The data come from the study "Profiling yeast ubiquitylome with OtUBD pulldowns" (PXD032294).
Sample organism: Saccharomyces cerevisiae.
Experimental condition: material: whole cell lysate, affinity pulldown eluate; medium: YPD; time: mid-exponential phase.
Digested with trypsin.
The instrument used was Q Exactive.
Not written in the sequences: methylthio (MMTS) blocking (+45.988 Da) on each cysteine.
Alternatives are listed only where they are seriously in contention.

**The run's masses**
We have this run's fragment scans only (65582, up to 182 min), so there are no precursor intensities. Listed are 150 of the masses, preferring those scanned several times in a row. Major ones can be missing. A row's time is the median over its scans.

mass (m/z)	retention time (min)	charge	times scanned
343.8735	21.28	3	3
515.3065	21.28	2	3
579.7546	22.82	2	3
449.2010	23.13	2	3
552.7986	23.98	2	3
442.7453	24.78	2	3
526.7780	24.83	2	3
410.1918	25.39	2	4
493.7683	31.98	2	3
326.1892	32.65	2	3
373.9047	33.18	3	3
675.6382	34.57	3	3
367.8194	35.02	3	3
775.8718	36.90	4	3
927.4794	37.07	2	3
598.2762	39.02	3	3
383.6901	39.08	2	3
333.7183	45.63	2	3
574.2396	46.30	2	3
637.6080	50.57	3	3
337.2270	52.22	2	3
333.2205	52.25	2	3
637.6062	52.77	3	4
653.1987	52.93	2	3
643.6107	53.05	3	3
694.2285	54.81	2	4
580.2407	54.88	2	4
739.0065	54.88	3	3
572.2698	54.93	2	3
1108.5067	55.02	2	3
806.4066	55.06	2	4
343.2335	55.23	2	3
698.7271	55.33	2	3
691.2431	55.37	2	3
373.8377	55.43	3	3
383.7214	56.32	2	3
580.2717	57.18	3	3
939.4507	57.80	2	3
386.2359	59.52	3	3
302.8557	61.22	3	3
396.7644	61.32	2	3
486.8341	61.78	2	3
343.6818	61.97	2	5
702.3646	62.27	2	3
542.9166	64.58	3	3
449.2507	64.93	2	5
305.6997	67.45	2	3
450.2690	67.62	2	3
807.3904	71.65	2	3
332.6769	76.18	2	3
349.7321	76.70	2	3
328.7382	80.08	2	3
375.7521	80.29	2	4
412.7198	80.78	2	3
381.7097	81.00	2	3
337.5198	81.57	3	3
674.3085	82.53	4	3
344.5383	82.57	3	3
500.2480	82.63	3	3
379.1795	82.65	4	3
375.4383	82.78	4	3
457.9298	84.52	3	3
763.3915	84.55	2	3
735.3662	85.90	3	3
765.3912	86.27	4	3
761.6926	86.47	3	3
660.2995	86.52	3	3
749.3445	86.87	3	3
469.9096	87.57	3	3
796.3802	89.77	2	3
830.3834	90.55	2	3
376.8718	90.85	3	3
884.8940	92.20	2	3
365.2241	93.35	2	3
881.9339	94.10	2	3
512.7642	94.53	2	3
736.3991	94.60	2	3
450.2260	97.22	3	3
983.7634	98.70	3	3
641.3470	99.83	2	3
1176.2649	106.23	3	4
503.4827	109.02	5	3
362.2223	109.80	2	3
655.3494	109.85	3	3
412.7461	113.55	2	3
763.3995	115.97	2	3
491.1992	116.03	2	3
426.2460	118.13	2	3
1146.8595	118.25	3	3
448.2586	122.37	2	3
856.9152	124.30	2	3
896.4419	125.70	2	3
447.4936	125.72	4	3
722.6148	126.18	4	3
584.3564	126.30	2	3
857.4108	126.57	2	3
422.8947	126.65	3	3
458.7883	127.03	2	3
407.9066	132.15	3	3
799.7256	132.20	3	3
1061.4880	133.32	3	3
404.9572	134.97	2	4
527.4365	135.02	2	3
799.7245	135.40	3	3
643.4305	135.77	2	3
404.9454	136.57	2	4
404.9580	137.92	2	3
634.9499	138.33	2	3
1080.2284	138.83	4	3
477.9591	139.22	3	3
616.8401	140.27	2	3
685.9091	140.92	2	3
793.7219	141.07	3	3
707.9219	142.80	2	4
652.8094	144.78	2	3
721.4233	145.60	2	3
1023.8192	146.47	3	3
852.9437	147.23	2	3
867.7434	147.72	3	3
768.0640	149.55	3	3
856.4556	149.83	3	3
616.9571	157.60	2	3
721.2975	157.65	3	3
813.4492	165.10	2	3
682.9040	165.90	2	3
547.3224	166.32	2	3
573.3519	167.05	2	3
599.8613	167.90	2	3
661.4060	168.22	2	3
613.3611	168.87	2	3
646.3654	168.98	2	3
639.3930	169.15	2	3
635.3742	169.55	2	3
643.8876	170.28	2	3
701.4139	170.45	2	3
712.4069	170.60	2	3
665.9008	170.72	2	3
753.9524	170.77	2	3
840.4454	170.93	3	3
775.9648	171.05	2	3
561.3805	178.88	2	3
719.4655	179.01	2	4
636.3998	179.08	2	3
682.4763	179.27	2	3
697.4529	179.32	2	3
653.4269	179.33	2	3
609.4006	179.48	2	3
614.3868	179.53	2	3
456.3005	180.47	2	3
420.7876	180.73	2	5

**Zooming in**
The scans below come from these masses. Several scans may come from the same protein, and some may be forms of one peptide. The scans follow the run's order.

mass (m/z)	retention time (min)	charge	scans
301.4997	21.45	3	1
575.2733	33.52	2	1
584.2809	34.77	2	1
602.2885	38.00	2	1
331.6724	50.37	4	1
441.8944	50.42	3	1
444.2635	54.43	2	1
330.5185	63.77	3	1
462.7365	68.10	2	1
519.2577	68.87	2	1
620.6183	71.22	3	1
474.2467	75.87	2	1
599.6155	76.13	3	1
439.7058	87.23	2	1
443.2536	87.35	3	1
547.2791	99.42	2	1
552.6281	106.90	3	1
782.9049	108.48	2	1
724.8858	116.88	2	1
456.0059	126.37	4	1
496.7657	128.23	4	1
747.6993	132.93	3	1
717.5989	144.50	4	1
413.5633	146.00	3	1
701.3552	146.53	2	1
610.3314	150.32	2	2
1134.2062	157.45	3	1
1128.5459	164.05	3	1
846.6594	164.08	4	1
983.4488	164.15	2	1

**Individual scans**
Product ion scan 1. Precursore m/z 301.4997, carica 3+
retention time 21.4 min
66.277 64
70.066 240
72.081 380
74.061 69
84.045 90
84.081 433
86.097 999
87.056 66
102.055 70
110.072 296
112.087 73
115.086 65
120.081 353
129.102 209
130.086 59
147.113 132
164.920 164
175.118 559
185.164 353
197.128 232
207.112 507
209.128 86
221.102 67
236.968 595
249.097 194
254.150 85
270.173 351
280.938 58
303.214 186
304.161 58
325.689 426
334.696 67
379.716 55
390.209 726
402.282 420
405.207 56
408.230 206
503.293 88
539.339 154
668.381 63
Top hit: SFEHVKR (confident)
Peak assignments:
ion	m/z
immonium V	72.081
immonium E-H2O	84.045
immonium K-NH3	84.081
immonium E	102.055
immonium H	110.072
immonium R-NH3	112.087
immonium F	120.081
y1+	175.118
a2+	207.112
y4++	270.173
y2+	303.214
y5-H2O++	325.689
y5++	334.696
y3+	402.282
y6++	408.230
y4+	539.339
y5+	668.381

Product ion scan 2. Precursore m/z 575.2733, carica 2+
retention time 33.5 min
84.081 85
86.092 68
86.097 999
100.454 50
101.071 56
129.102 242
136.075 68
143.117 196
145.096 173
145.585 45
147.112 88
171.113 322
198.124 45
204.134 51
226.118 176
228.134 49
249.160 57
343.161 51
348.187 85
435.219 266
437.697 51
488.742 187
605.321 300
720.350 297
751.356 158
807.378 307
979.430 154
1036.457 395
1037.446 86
Top hit: LGGDSN(+0.98)GISSGGK (confident)
Peak assignments:
ion	m/z
immonium K-NH3	84.081
immonium L/I	86.097
y1-H2O+	129.102
a2+	143.117
y1+	147.112
b2+	171.113
y2+	204.134
b3+	228.134
b4+	343.161
y4+	348.187
y5+	435.219
y7+	605.321
y8+	720.350
y9+	807.378
y11+	979.430
y12+	1036.457

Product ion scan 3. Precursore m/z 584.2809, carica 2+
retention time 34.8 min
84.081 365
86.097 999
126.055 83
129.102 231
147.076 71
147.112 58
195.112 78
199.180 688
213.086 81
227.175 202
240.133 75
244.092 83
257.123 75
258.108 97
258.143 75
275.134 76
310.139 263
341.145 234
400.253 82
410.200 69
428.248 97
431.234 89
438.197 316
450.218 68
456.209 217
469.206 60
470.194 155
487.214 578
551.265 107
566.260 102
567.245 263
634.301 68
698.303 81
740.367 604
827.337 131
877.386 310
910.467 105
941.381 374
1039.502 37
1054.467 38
Top hit: LLNEM(+15.99)TSSEK (confident)
Peak assignments:
ion	m/z
immonium K-NH3	84.081
immonium L/I	86.097
y1-H2O+	129.102
y1+	147.112
a2+	199.180
b2+	227.175
y2-H2O+	258.143
y4+	450.218
y5+	551.265
y6-CH4SO+	634.301
y6+	698.303
y7+	827.337
y8-CH4SO+	877.386
y8+	941.381
y9+	1054.467

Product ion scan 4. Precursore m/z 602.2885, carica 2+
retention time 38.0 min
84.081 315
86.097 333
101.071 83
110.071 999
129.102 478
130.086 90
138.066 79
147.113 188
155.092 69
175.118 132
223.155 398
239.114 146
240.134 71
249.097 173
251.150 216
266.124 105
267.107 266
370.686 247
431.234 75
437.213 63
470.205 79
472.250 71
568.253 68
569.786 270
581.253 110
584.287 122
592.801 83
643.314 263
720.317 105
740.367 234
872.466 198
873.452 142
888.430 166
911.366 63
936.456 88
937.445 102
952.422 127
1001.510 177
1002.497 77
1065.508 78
Top hit: HIEELESM(+15.99)AK as its M+1 isotope (leaning)
Peak assignments:
ion	m/z
immonium K-NH3	84.081
immonium L/I	86.097
immonium H	110.071
y1-H2O+	129.102
y1-NH3+	130.086
y1+	147.113
a2+	223.155
b2+	251.150
parent-CH4SO++	569.786
y5+	581.253
y8-CH4SO+	888.430
y8+	952.422
y9-CH4SO+	1001.510
y9+	1065.508

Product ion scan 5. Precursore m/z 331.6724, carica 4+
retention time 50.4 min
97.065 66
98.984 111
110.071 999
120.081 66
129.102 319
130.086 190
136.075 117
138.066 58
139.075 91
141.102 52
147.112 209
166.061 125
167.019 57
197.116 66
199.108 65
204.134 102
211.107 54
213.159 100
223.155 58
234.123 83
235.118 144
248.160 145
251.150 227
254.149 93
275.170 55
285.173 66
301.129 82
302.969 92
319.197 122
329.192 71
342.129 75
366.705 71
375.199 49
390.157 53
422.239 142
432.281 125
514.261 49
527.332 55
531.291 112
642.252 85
Top hit: IHPEDYHLATK (confident)
Peak assignments:
ion	m/z
immonium H	110.071
y1-H2O+	129.102
y1-NH3+	130.086
immonium Y	136.075
y1+	147.112
a2+	223.155
internal-HP	235.118
y2+	248.160
b2+	251.150
y5++	285.173
internal-YH	301.129
y3+	319.197
internal-PED	342.129
y6++	366.705
y4+	432.281
internal-PEDYH	642.252

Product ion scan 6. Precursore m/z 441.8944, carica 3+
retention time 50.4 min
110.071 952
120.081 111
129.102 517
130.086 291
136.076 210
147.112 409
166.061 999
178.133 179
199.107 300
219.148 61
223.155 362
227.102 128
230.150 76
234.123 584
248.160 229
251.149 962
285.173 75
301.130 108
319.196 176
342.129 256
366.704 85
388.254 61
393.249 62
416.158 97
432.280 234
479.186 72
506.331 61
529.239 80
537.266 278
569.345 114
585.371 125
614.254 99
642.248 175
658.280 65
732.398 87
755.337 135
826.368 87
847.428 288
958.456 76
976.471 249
Same neutral mass as scan 5, at another charge and at about the same time. Shared peaks include that scan's b2+, y1+, y2+, y3+, y4+, y5++ and y6++.
Top hit: IHPEDYHLATK (confident)
Peak assignments:
ion	m/z
immonium H	110.071
y1-H2O+	129.102
y1-NH3+	130.086
immonium Y	136.076
y1+	147.112
internal-PE-CO	199.107
a2+	223.155
internal-PE	227.102
y2-H2O+	230.150
y2+	248.160
b2+	251.149
y5++	285.173
internal-YH	301.130
y3+	319.196
internal-PED	342.129
y6++	366.704
internal-DYH	416.158
y4+	432.280
internal-HPED	479.186
internal-DYHL	529.239
y9++	537.266
y5+	569.345
internal-PEDYH	642.248
y6+	732.398
b6+	755.337
y7+	847.428
y8-H2O+	958.456
y8+	976.471

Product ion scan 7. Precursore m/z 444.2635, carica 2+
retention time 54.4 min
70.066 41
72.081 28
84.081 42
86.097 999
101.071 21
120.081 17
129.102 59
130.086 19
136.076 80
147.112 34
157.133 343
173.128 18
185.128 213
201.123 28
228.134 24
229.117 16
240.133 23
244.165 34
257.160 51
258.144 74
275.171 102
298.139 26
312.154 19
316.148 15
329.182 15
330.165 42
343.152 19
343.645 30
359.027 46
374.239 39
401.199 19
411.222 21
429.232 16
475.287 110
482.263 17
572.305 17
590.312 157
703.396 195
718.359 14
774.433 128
Top hit: LAIDTVQK (confident)
Peak assignments:
ion	m/z
immonium V	72.081
immonium K-NH3	84.081
immonium L/I	86.097
immonium Q	101.071
y1-H2O+	129.102
y1-NH3+	130.086
y1+	147.112
a2+	157.133
internal-TV-CO	173.128
b2+	185.128
internal-TV	201.123
internal-VQ	228.134
internal-ID	229.117
y2-H2O+	257.160
y2-NH3+	258.144
y2+	275.171
internal-DTV-H2O	298.139
internal-IDT-H2O	312.154
internal-DTV	316.148
internal-TVQ	329.182
internal-IDT	330.165
y3+	374.239
internal-AIDT	401.199
internal-IDTV	429.232
y4+	475.287
y5-H2O+	572.305
y5+	590.312
y6+	703.396
y7+	774.433

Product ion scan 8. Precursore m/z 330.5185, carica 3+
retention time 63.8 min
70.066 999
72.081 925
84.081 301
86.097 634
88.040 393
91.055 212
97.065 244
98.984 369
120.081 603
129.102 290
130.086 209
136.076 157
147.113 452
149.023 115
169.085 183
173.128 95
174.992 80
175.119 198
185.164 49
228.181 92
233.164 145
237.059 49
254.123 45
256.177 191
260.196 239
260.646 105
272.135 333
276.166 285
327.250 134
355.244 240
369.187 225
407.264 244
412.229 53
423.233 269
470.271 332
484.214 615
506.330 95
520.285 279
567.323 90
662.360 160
Top hit: RDPDVFLK (confident)
Peak assignments:
ion	m/z
immonium P	70.066
immonium V	72.081
immonium K-NH3	84.081
immonium L/I	86.097
immonium D	88.040
immonium F	120.081
y1-H2O+	129.102
y1-NH3+	130.086
y1+	147.113
b2-H2O+	254.123
y2+	260.196
b2+	272.135
b3+	369.187
y3+	407.264
b4+	484.214
y4+	506.330

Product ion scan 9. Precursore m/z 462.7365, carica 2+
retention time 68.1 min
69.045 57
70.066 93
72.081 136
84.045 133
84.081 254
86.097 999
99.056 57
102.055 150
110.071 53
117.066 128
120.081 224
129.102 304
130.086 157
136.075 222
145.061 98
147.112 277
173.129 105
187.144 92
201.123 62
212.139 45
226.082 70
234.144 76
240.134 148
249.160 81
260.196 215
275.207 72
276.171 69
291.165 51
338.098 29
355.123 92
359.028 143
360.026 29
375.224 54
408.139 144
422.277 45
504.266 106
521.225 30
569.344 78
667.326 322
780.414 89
Top hit: GSLYEDIK (confident)
Peak assignments:
ion	m/z
immonium E-H2O	84.045
immonium K-NH3	84.081
immonium L/I	86.097
immonium E	102.055
a2+	117.066
y1-H2O+	129.102
y1-NH3+	130.086
immonium Y	136.075
b2+	145.061
y1+	147.112
internal-SL-CO	173.129
internal-SL	201.123
b3-H2O+	240.134
y2+	260.196
y3+	375.224
internal-YED	408.139
y4+	504.266
internal-LYED	521.225
y5+	667.326
y6+	780.414

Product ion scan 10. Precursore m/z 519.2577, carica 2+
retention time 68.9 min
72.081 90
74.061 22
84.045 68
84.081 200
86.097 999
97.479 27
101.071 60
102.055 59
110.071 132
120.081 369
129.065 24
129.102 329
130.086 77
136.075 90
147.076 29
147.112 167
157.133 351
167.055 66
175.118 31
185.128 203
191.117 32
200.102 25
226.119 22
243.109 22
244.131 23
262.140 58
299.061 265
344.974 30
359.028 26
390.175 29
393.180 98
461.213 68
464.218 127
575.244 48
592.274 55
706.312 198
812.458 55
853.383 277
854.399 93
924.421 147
Top hit: LAFNQAMDK (confident)
Peak assignments:
ion	m/z
immonium Q-NH3	84.045
immonium K-NH3	84.081
immonium L/I	86.097
immonium Q	101.071
immonium F	120.081
y1-H2O+	129.102
y1-NH3+	130.086
y1+	147.112
a2+	157.133
b2+	185.128
internal-QA	200.102
internal-NQ	243.109
y2-H2O+	244.131
y2+	262.140
internal-FNQ	390.175
y3+	393.180
internal-AFNQ	461.213
y4+	464.218
y5-NH3+	575.244
y5+	592.274
y6+	706.312
y7+	853.383
y8+	924.421

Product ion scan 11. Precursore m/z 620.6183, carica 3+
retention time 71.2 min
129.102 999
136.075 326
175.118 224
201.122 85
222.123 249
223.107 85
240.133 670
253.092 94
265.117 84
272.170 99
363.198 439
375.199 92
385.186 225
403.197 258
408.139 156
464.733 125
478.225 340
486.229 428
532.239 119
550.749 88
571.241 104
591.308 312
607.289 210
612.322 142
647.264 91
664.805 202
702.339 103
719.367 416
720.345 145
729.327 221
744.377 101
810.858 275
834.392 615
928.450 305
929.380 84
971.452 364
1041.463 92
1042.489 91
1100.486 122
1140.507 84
Top hit: (-17.03)-QKYEDLEHDQLDSTR (confident)
Peak assignments:
ion	m/z
immonium Y	136.075
y1+	175.118
b2-H2O+	222.123
b2-NH3+	223.107
b2+	240.133
internal-HD	253.092
y3+	363.198
a3+	375.199
b3-H2O+	385.186
b3+	403.197
internal-YED	408.139
y4+	478.225
y8++	486.229
b4+	532.239
y9++	550.749
b9++	571.241
y5+	591.308
y10++	607.289
b5+	647.264
y11++	664.805
y6-NH3+	702.339
y6+	719.367
y12++	729.327
y13++	810.858
y7+	834.392
y8+	971.452
y9+	1100.486

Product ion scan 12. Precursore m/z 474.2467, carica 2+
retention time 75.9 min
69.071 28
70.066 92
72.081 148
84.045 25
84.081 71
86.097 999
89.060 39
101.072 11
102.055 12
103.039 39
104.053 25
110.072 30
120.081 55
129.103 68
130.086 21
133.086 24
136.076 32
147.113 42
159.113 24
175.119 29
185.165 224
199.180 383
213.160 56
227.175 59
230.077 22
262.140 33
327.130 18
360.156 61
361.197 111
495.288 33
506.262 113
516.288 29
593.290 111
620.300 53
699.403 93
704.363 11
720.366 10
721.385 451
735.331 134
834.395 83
Top hit: IVDNPFDK (confident)
Peak assignments:
ion	m/z
immonium P	70.066
immonium V	72.081
immonium K-NH3	84.081
immonium L/I	86.097
immonium F	120.081
y1-H2O+	129.103
y1-NH3+	130.086
y1+	147.113
a2+	185.165
b2+	213.160
internal-DN	230.077
y2+	262.140
internal-DNP	327.130
internal-PFD	360.156
y4+	506.262
y5+	620.300
y6+	735.331
y7+	834.395

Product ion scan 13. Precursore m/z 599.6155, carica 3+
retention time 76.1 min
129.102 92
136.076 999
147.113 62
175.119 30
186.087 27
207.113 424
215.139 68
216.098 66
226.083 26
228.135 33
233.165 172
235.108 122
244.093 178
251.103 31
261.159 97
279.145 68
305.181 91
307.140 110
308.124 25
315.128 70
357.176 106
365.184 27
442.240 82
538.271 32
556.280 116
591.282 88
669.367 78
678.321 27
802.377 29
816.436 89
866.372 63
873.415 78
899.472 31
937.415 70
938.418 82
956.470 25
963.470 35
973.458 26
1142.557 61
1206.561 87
Top hit: YANEINEM(+15.99)FINHTGK (confident)
Peak assignments:
ion	m/z
y1-H2O+	129.102
immonium Y	136.076
y1+	147.113
internal-AN	186.087
a2+	207.113
internal-NE-CO	216.098
internal-NE-H2O	226.083
internal-IN	228.135
internal-FI-CO	233.165
b2+	235.108
internal-NE	244.093
internal-FI	261.159
y3+	305.181
internal-ANE	315.128
internal-NEI	357.176
y4+	442.240
y5-H2O+	538.271
y5+	556.280
b5+	591.282
y6+	669.367
y7+	816.436
y8-CH4SO+	899.472
y8+	963.470
y10-CH4SO+	1142.557
y10+	1206.561

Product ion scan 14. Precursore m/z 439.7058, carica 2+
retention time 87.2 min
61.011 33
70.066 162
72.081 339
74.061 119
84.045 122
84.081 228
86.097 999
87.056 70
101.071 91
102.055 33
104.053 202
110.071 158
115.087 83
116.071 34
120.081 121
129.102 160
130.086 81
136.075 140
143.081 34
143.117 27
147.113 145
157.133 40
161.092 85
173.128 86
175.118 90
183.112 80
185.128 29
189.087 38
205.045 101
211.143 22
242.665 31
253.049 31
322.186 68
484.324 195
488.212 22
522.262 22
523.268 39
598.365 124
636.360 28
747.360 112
Top hit: MCNPLVR (fairly confident)
Peak assignments:
ion	m/z
immonium P	70.066
immonium V	72.081
immonium L/I	86.097
immonium N	87.056
immonium M	104.053
y1+	175.118
internal-PL	211.143
y4++	242.665
a2+	253.049
y4+	484.324
y5+	598.365
y6+	747.360

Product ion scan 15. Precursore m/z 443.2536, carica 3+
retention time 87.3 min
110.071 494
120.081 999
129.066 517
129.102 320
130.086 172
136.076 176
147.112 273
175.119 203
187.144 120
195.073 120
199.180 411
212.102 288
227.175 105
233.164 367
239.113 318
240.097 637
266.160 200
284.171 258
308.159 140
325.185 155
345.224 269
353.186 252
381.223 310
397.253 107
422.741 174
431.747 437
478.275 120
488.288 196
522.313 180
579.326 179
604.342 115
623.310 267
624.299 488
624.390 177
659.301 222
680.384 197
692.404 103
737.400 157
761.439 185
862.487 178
Top hit: (-17.03)-QQLITHNILHK (confident)
Peak assignments:
ion	m/z
immonium H	110.071
y1-H2O+	129.102
y1-NH3+	130.086
y1+	147.112
internal-LI-CO	199.180
a2+	212.102
internal-LI	227.175
internal-TH	239.113
b2+	240.097
y2-H2O+	266.160
y2+	284.171
a3+	325.185
y6++	381.223
y3+	397.253
y7-H2O++	422.741
y7++	431.747
internal-HNIL	478.275
y8++	488.288
y6+	761.439
y7+	862.487

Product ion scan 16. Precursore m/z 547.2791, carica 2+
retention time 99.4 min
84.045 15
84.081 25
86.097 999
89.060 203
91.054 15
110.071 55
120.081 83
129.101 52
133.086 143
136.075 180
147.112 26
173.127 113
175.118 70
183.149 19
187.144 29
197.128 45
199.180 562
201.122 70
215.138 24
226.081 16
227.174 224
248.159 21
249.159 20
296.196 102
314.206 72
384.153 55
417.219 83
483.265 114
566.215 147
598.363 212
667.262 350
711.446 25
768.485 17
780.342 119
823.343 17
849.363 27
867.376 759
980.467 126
Top hit: ILSLTCGQGR (confident)
Peak assignments:
ion	m/z
immonium Q-NH3	84.045
immonium L/I	86.097
internal-LS-CO	173.127
y1+	175.118
internal-LT-CO	187.144
internal-LT-H2O	197.128
a2+	199.180
internal-LS	201.122
internal-LT	215.138
b2+	227.174
b3-H2O+	296.196
b3+	314.206
y4+	417.219
y5+	566.215
y6+	667.262
y7+	780.342
y8-H2O+	849.363
y8+	867.376
y9+	980.467

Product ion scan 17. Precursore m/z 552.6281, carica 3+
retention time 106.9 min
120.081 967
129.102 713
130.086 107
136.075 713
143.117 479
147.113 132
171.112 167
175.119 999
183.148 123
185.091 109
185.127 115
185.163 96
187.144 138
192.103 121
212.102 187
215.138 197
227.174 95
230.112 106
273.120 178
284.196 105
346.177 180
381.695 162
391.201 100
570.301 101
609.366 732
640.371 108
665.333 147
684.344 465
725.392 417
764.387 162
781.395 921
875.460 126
Top hit: KHNVDAPIPNFFTR (confident)
Peak assignments:
ion	m/z
immonium F	120.081
y1+	175.119
internal-PN	212.102
b7++	381.695
y6++	391.201
y4+	570.301
b6+	665.333
y5+	684.344
y13++	764.387
y6+	781.395

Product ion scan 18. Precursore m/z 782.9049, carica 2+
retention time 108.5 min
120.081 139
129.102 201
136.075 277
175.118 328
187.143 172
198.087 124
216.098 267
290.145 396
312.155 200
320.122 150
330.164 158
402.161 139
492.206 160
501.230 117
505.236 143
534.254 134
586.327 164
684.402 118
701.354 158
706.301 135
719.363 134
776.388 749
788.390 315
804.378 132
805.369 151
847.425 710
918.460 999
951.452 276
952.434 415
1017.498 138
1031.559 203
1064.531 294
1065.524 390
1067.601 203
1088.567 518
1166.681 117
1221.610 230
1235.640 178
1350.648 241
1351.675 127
Top hit: LTDFGLAAGTISNER (confident)
Peak assignments:
ion	m/z
immonium F	120.081
y1+	175.118
a2+	187.143
b3-H2O+	312.155
internal-DFG	320.122
b3+	330.164
y4+	505.236
b5+	534.254
y6-H2O+	701.354
y6+	719.363
y7+	776.388
y8+	847.425
y9+	918.460
y11+	1088.567
y12+	1235.640
y13+	1350.648

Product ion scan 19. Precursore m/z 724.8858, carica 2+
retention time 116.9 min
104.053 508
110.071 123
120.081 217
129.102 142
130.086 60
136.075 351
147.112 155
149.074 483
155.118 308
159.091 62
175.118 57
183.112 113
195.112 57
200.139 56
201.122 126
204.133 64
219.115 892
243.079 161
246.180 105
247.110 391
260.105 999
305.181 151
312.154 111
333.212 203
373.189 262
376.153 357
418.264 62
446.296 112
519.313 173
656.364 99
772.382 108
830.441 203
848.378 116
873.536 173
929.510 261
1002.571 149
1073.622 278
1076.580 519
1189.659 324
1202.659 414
Top hit: M(+15.99)VEAESLNLLSVK (confident)
Peak assignments:
ion	m/z
immonium M	104.053
y1-H2O+	129.102
y1-NH3+	130.086
y1+	147.112
b2-CH4SO+	183.112
a2+	219.115
y2+	246.180
b2+	247.110
b3-CH4SO+	312.154
y3+	333.212
b3+	376.153
y4+	446.296
y8+	873.536
y9+	1002.571
y10+	1073.622
y11+	1202.659

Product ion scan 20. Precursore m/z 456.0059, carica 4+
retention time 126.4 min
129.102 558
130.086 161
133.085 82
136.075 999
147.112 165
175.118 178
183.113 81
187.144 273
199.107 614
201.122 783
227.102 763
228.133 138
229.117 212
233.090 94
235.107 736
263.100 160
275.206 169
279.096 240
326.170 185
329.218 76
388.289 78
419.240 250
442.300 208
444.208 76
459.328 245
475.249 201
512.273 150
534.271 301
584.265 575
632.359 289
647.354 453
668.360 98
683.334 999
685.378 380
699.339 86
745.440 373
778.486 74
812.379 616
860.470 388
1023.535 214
Top hit: KISLQDIYDLEDLKK (confident)
Peak assignments:
ion	m/z
y1-H2O+	129.102
y1-NH3+	130.086
immonium Y	136.075
y1+	147.112
y2+	275.206
b3+	329.218
y3+	388.289
b4+	442.300
internal-SLQD	444.208
y8++	512.273
y5+	632.359
b6-NH3+	668.360
b6+	685.378
y6+	745.440
y7+	860.470
y8+	1023.535

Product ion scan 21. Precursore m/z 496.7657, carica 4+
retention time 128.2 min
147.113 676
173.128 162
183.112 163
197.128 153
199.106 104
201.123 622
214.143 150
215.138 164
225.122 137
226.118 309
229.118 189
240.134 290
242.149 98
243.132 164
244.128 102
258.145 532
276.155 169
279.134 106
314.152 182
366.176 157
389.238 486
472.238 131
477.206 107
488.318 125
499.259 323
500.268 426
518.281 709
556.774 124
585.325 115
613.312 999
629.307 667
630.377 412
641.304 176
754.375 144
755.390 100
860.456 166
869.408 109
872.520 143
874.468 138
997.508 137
Top hit: LDKDLFQHIDIQELEK (confident)
Peak assignments:
ion	m/z
y1+	147.113
a2+	201.123
internal-EL-CO	215.138
internal-EL-H2O	225.122
b2+	229.118
internal-IQ	242.149
internal-EL	243.132
internal-DK	244.128
y2-H2O+	258.145
y2+	276.155
internal-HID	366.176
y3+	389.238
b4+	472.238
b8++	499.259
y4-H2O+	500.268
y4+	518.281
b5+	585.325
b10++	613.312
y5-NH3+	629.307
b7+	860.456
b8+	997.508

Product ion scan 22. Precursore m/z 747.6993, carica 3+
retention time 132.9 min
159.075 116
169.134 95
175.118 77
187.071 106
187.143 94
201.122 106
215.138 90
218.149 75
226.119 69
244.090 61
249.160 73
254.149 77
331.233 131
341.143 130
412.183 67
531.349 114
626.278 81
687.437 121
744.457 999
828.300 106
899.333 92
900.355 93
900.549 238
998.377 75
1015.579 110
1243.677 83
Top hit: DAEGDPNEAVDLDGVGGVSILAK (confident)
Peak assignments:
ion	m/z
a2+	159.075
b2+	187.071
y2-NH3+	201.122
y2+	218.149
internal-NE	244.090
y3+	331.233
internal-PNE	341.143
internal-PNEA	412.183
y5+	531.349
internal-PNEAVD	626.278
y7+	687.437
y8+	744.457
b8+	828.300
b9+	899.333
y10+	900.549
y11+	1015.579
y13+	1243.677

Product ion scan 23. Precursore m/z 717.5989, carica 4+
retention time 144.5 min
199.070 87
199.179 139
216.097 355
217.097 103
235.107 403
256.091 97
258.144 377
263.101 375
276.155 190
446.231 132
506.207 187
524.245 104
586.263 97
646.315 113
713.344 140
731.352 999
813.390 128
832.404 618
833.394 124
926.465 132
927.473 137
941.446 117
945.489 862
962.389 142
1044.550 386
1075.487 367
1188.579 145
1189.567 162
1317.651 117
Top hit: FDDGVQHYLISQFGSEVLTPKDDEK (fairly confident)
Peak assignments:
ion	m/z
internal-SQ	216.097
a2+	235.107
y2-H2O+	258.144
b2+	263.101
y2+	276.155
y4+	506.207
b10-NH3++	586.263
parent-NH3++++	713.344
y6+	731.352
y7+	832.404
y8-H2O+	927.473
y8+	945.489
b8+	962.389
y9+	1044.550
b9+	1075.487
b10+	1188.579
y12+	1317.651

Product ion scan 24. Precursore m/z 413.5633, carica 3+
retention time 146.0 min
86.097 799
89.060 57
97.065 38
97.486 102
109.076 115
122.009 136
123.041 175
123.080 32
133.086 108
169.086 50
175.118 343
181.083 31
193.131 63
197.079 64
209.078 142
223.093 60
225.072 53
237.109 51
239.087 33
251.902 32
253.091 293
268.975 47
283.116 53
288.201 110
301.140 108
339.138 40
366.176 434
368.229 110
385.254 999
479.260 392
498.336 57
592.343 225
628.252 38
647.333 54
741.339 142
Top hit: DHILLCIPLR (confident)
Peak assignments:
ion	m/z
immonium L/I	86.097
y1+	175.118
y3++	193.131
b2+	253.091
y2+	288.201
b3+	366.176
y3-NH3+	368.229
y3+	385.254
b4+	479.260
y4+	498.336
b5+	592.343
y5+	647.333
b6+	741.339

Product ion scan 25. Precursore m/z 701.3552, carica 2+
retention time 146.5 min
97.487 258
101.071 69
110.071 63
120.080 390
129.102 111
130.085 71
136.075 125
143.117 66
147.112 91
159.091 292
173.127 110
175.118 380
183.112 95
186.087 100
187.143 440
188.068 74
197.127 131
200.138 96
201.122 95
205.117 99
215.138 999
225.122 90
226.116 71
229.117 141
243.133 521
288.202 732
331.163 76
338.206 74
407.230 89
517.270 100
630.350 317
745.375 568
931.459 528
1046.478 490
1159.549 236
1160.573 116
Top hit: ELLDWDLNDIR (confident)
Peak assignments:
ion	m/z
immonium W	159.091
y1+	175.118
internal-LD-CO	201.122
a2+	215.138
b2-H2O+	225.122
internal-LD	229.117
b2+	243.133
y2+	288.202
b3-H2O+	338.206
y4+	517.270
y5+	630.350
y6+	745.375
y7+	931.459
y8+	1046.478

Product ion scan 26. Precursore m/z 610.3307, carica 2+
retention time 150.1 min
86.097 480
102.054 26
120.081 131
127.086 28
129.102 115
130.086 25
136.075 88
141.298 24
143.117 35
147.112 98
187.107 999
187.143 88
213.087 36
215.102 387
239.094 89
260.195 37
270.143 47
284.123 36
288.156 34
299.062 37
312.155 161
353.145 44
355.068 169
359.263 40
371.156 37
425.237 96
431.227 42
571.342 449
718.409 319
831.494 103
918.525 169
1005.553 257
Top hit: DVSSLFPDVLK (confident)
Peak assignments:
ion	m/z
immonium L/I	86.097
immonium F	120.081
y1-H2O+	129.102
y1-NH3+	130.086
y1+	147.112
a2+	187.107
internal-PD	213.087
b2+	215.102
y2+	260.195
internal-SSL-H2O	270.143
b3-H2O+	284.123
internal-SSL	288.156
internal-PDV	312.155
y3+	359.263
b4-H2O+	371.156
internal-PDVL	425.237
y5+	571.342
y6+	718.409
y7+	831.494
y8+	918.525
y9+	1005.553

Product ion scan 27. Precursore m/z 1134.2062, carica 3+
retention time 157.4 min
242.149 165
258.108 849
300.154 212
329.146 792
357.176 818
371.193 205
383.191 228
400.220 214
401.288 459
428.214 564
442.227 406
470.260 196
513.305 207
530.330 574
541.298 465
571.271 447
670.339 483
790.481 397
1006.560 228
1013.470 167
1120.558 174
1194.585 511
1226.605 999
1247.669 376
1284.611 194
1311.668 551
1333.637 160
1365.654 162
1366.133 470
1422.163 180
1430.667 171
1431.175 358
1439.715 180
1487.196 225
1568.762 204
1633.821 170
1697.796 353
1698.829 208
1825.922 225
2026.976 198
Top hit: unassigned

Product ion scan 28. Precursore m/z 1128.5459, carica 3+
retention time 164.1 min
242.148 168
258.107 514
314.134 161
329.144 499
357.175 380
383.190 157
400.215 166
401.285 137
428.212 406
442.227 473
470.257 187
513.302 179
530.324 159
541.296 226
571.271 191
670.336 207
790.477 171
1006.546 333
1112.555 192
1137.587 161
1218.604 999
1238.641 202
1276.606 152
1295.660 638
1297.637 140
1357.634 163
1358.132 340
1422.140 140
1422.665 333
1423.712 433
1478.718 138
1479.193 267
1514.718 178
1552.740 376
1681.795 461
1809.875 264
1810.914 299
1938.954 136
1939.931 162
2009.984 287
Top hit: VAADALEYDPDTIAEKEEQGTMSEFIELLR (confident)
Peak assignments:
ion	m/z
b3+	242.148
internal-EQ	258.107
internal-PDT	314.134
internal-AADA	329.144
b4+	357.175
a5+	400.215
y3+	401.285
b5+	428.212
y4-NH3+	513.302
y4+	530.324
b6+	541.296
b7+	670.336
y6+	790.477
y8+	1006.546
y19++	1112.555
y9+	1137.587
y21++	1218.604
y10+	1238.641
y11+	1295.660
y23++	1357.634
y23++ isotope	1358.132
y24++	1422.140
y12+	1423.712
y25++	1478.718
y13+	1552.740
y14+	1681.795
y15+	1809.875
y16+	1938.954
y17+	2009.984

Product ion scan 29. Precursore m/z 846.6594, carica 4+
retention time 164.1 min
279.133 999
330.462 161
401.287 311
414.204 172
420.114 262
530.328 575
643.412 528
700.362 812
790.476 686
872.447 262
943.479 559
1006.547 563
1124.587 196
The same neutral mass as scan 28, at another charge and at about the same time. Shared peaks include scan 28's y3+, y4+, y6+ and y8+.
Top hit: VAADALEYDPDTIAEKEEQGTMSEFIELLR (tentative)
Peak assignments:
ion	m/z
y3+	401.287
y4+	530.328
y5+	643.412
y6+	790.476
y8+	1006.547

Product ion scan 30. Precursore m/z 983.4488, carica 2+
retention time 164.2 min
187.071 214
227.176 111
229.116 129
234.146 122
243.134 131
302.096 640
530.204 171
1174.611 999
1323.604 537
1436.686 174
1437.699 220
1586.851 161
Top hit: DADVELCPGSVIQDLMSK (fairly confident)
Peak assignments:
ion	m/z
b2+	187.071
internal-VE	229.116
y2+	234.146
internal-EL	243.134
b3+	302.096
b5+	530.204
y11+	1174.611
y12+	1323.604
y13+	1436.686
y13+ isotope	1437.699

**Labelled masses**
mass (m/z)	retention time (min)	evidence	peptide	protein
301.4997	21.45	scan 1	SFEHVKR	DBF2
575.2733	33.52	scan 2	LGGDSN(+0.98)GISSGGK	APL2
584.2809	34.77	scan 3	LLNEM(+15.99)TSSEK	SPT6
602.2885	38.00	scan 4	HIEELESM(+15.99)AK as its M+1 isotope (uncertain)	APL2, if the peptide is right
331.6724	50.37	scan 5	IHPEDYHLATK	SPT6
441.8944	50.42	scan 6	IHPEDYHLATK	SPT6
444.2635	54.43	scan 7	LAIDTVQK	SPT6
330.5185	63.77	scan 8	RDPDVFLK	SPT6
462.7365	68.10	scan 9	GSLYEDIK	SPT6
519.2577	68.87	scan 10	LAFNQAMDK	SPT6
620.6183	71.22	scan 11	(-17.03)-QKYEDLEHDQLDSTR	SPT6
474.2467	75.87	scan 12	IVDNPFDK	SPT6
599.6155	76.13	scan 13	YANEINEM(+15.99)FINHTGK	SPT6
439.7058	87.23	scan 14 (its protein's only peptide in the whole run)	MCNPLVR	TMS1 (rests on one peptide)
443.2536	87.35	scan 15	(-17.03)-QQLITHNILHK	SPT6
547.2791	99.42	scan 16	ILSLTCGQGR	SPT6
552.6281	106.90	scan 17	KHNVDAPIPNFFTR	AVT3
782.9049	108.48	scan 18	LTDFGLAAGTISNER	DBF2
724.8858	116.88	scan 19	M(+15.99)VEAESLNLLSVK	SPT6
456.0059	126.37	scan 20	KISLQDIYDLEDLKK	SPT6
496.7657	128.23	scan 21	LDKDLFQHIDIQELEK	SPT6
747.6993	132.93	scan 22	DAEGDPNEAVDLDGVGGVSILAK	VAN1
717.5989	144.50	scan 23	FDDGVQHYLISQFGSEVLTPKDDEK	VAN1
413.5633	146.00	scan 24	DHILLCIPLR	VAN1
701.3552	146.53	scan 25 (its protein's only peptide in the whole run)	ELLDWDLNDIR	STD1 (or a close relative) (rests on one peptide)
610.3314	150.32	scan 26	DVSSLFPDVLK	APL2
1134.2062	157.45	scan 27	no label	-
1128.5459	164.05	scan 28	VAADALEYDPDTIAEKEEQGTMSEFIELLR	SPT6
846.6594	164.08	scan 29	VAADALEYDPDTIAEKEEQGTMSEFIELLR (uncertain)	SPT6, if the peptide is right
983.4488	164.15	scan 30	DADVELCPGSVIQDLMSK	VAN1

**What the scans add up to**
- Scans 1 and 18: 2 peptides of Cell cycle protein kinase DBF2 (DBF2, P22204). These scans cover residues 316-330 and 467-473 of its 572 residues.
- Scans 2 and 26: 2 peptides of AP-1 complex subunit beta-1 (APL2, P36000). These scans cover residues 59-69 and 695-707 of its 726 residues. Scan 4 may belong here too.
- Scans 3, 5, 6, 7, 8, 9, 10, 11, 12, 13, 15, 16, 19, 20, 21 and 28: 15 peptides of Transcription elongation factor SPT6 (SPT6, P23615). These scans cover residues 293-307, 477-491, 569-576, 617-624, 636-656, 692-700, 750-759, 782-789, 977-987, 1006-1061, 1297-1312 and 1346-1355 of its 1451 residues. Scan 29 may belong here too.
- Scans 22, 23, 24 and 30: 4 peptides of Mannan polymerase I complex VAN1 subunit (VAN1, P23642). These scans cover residues 135-159, 191-200, 361-378 and 444-466 of its 535 residues.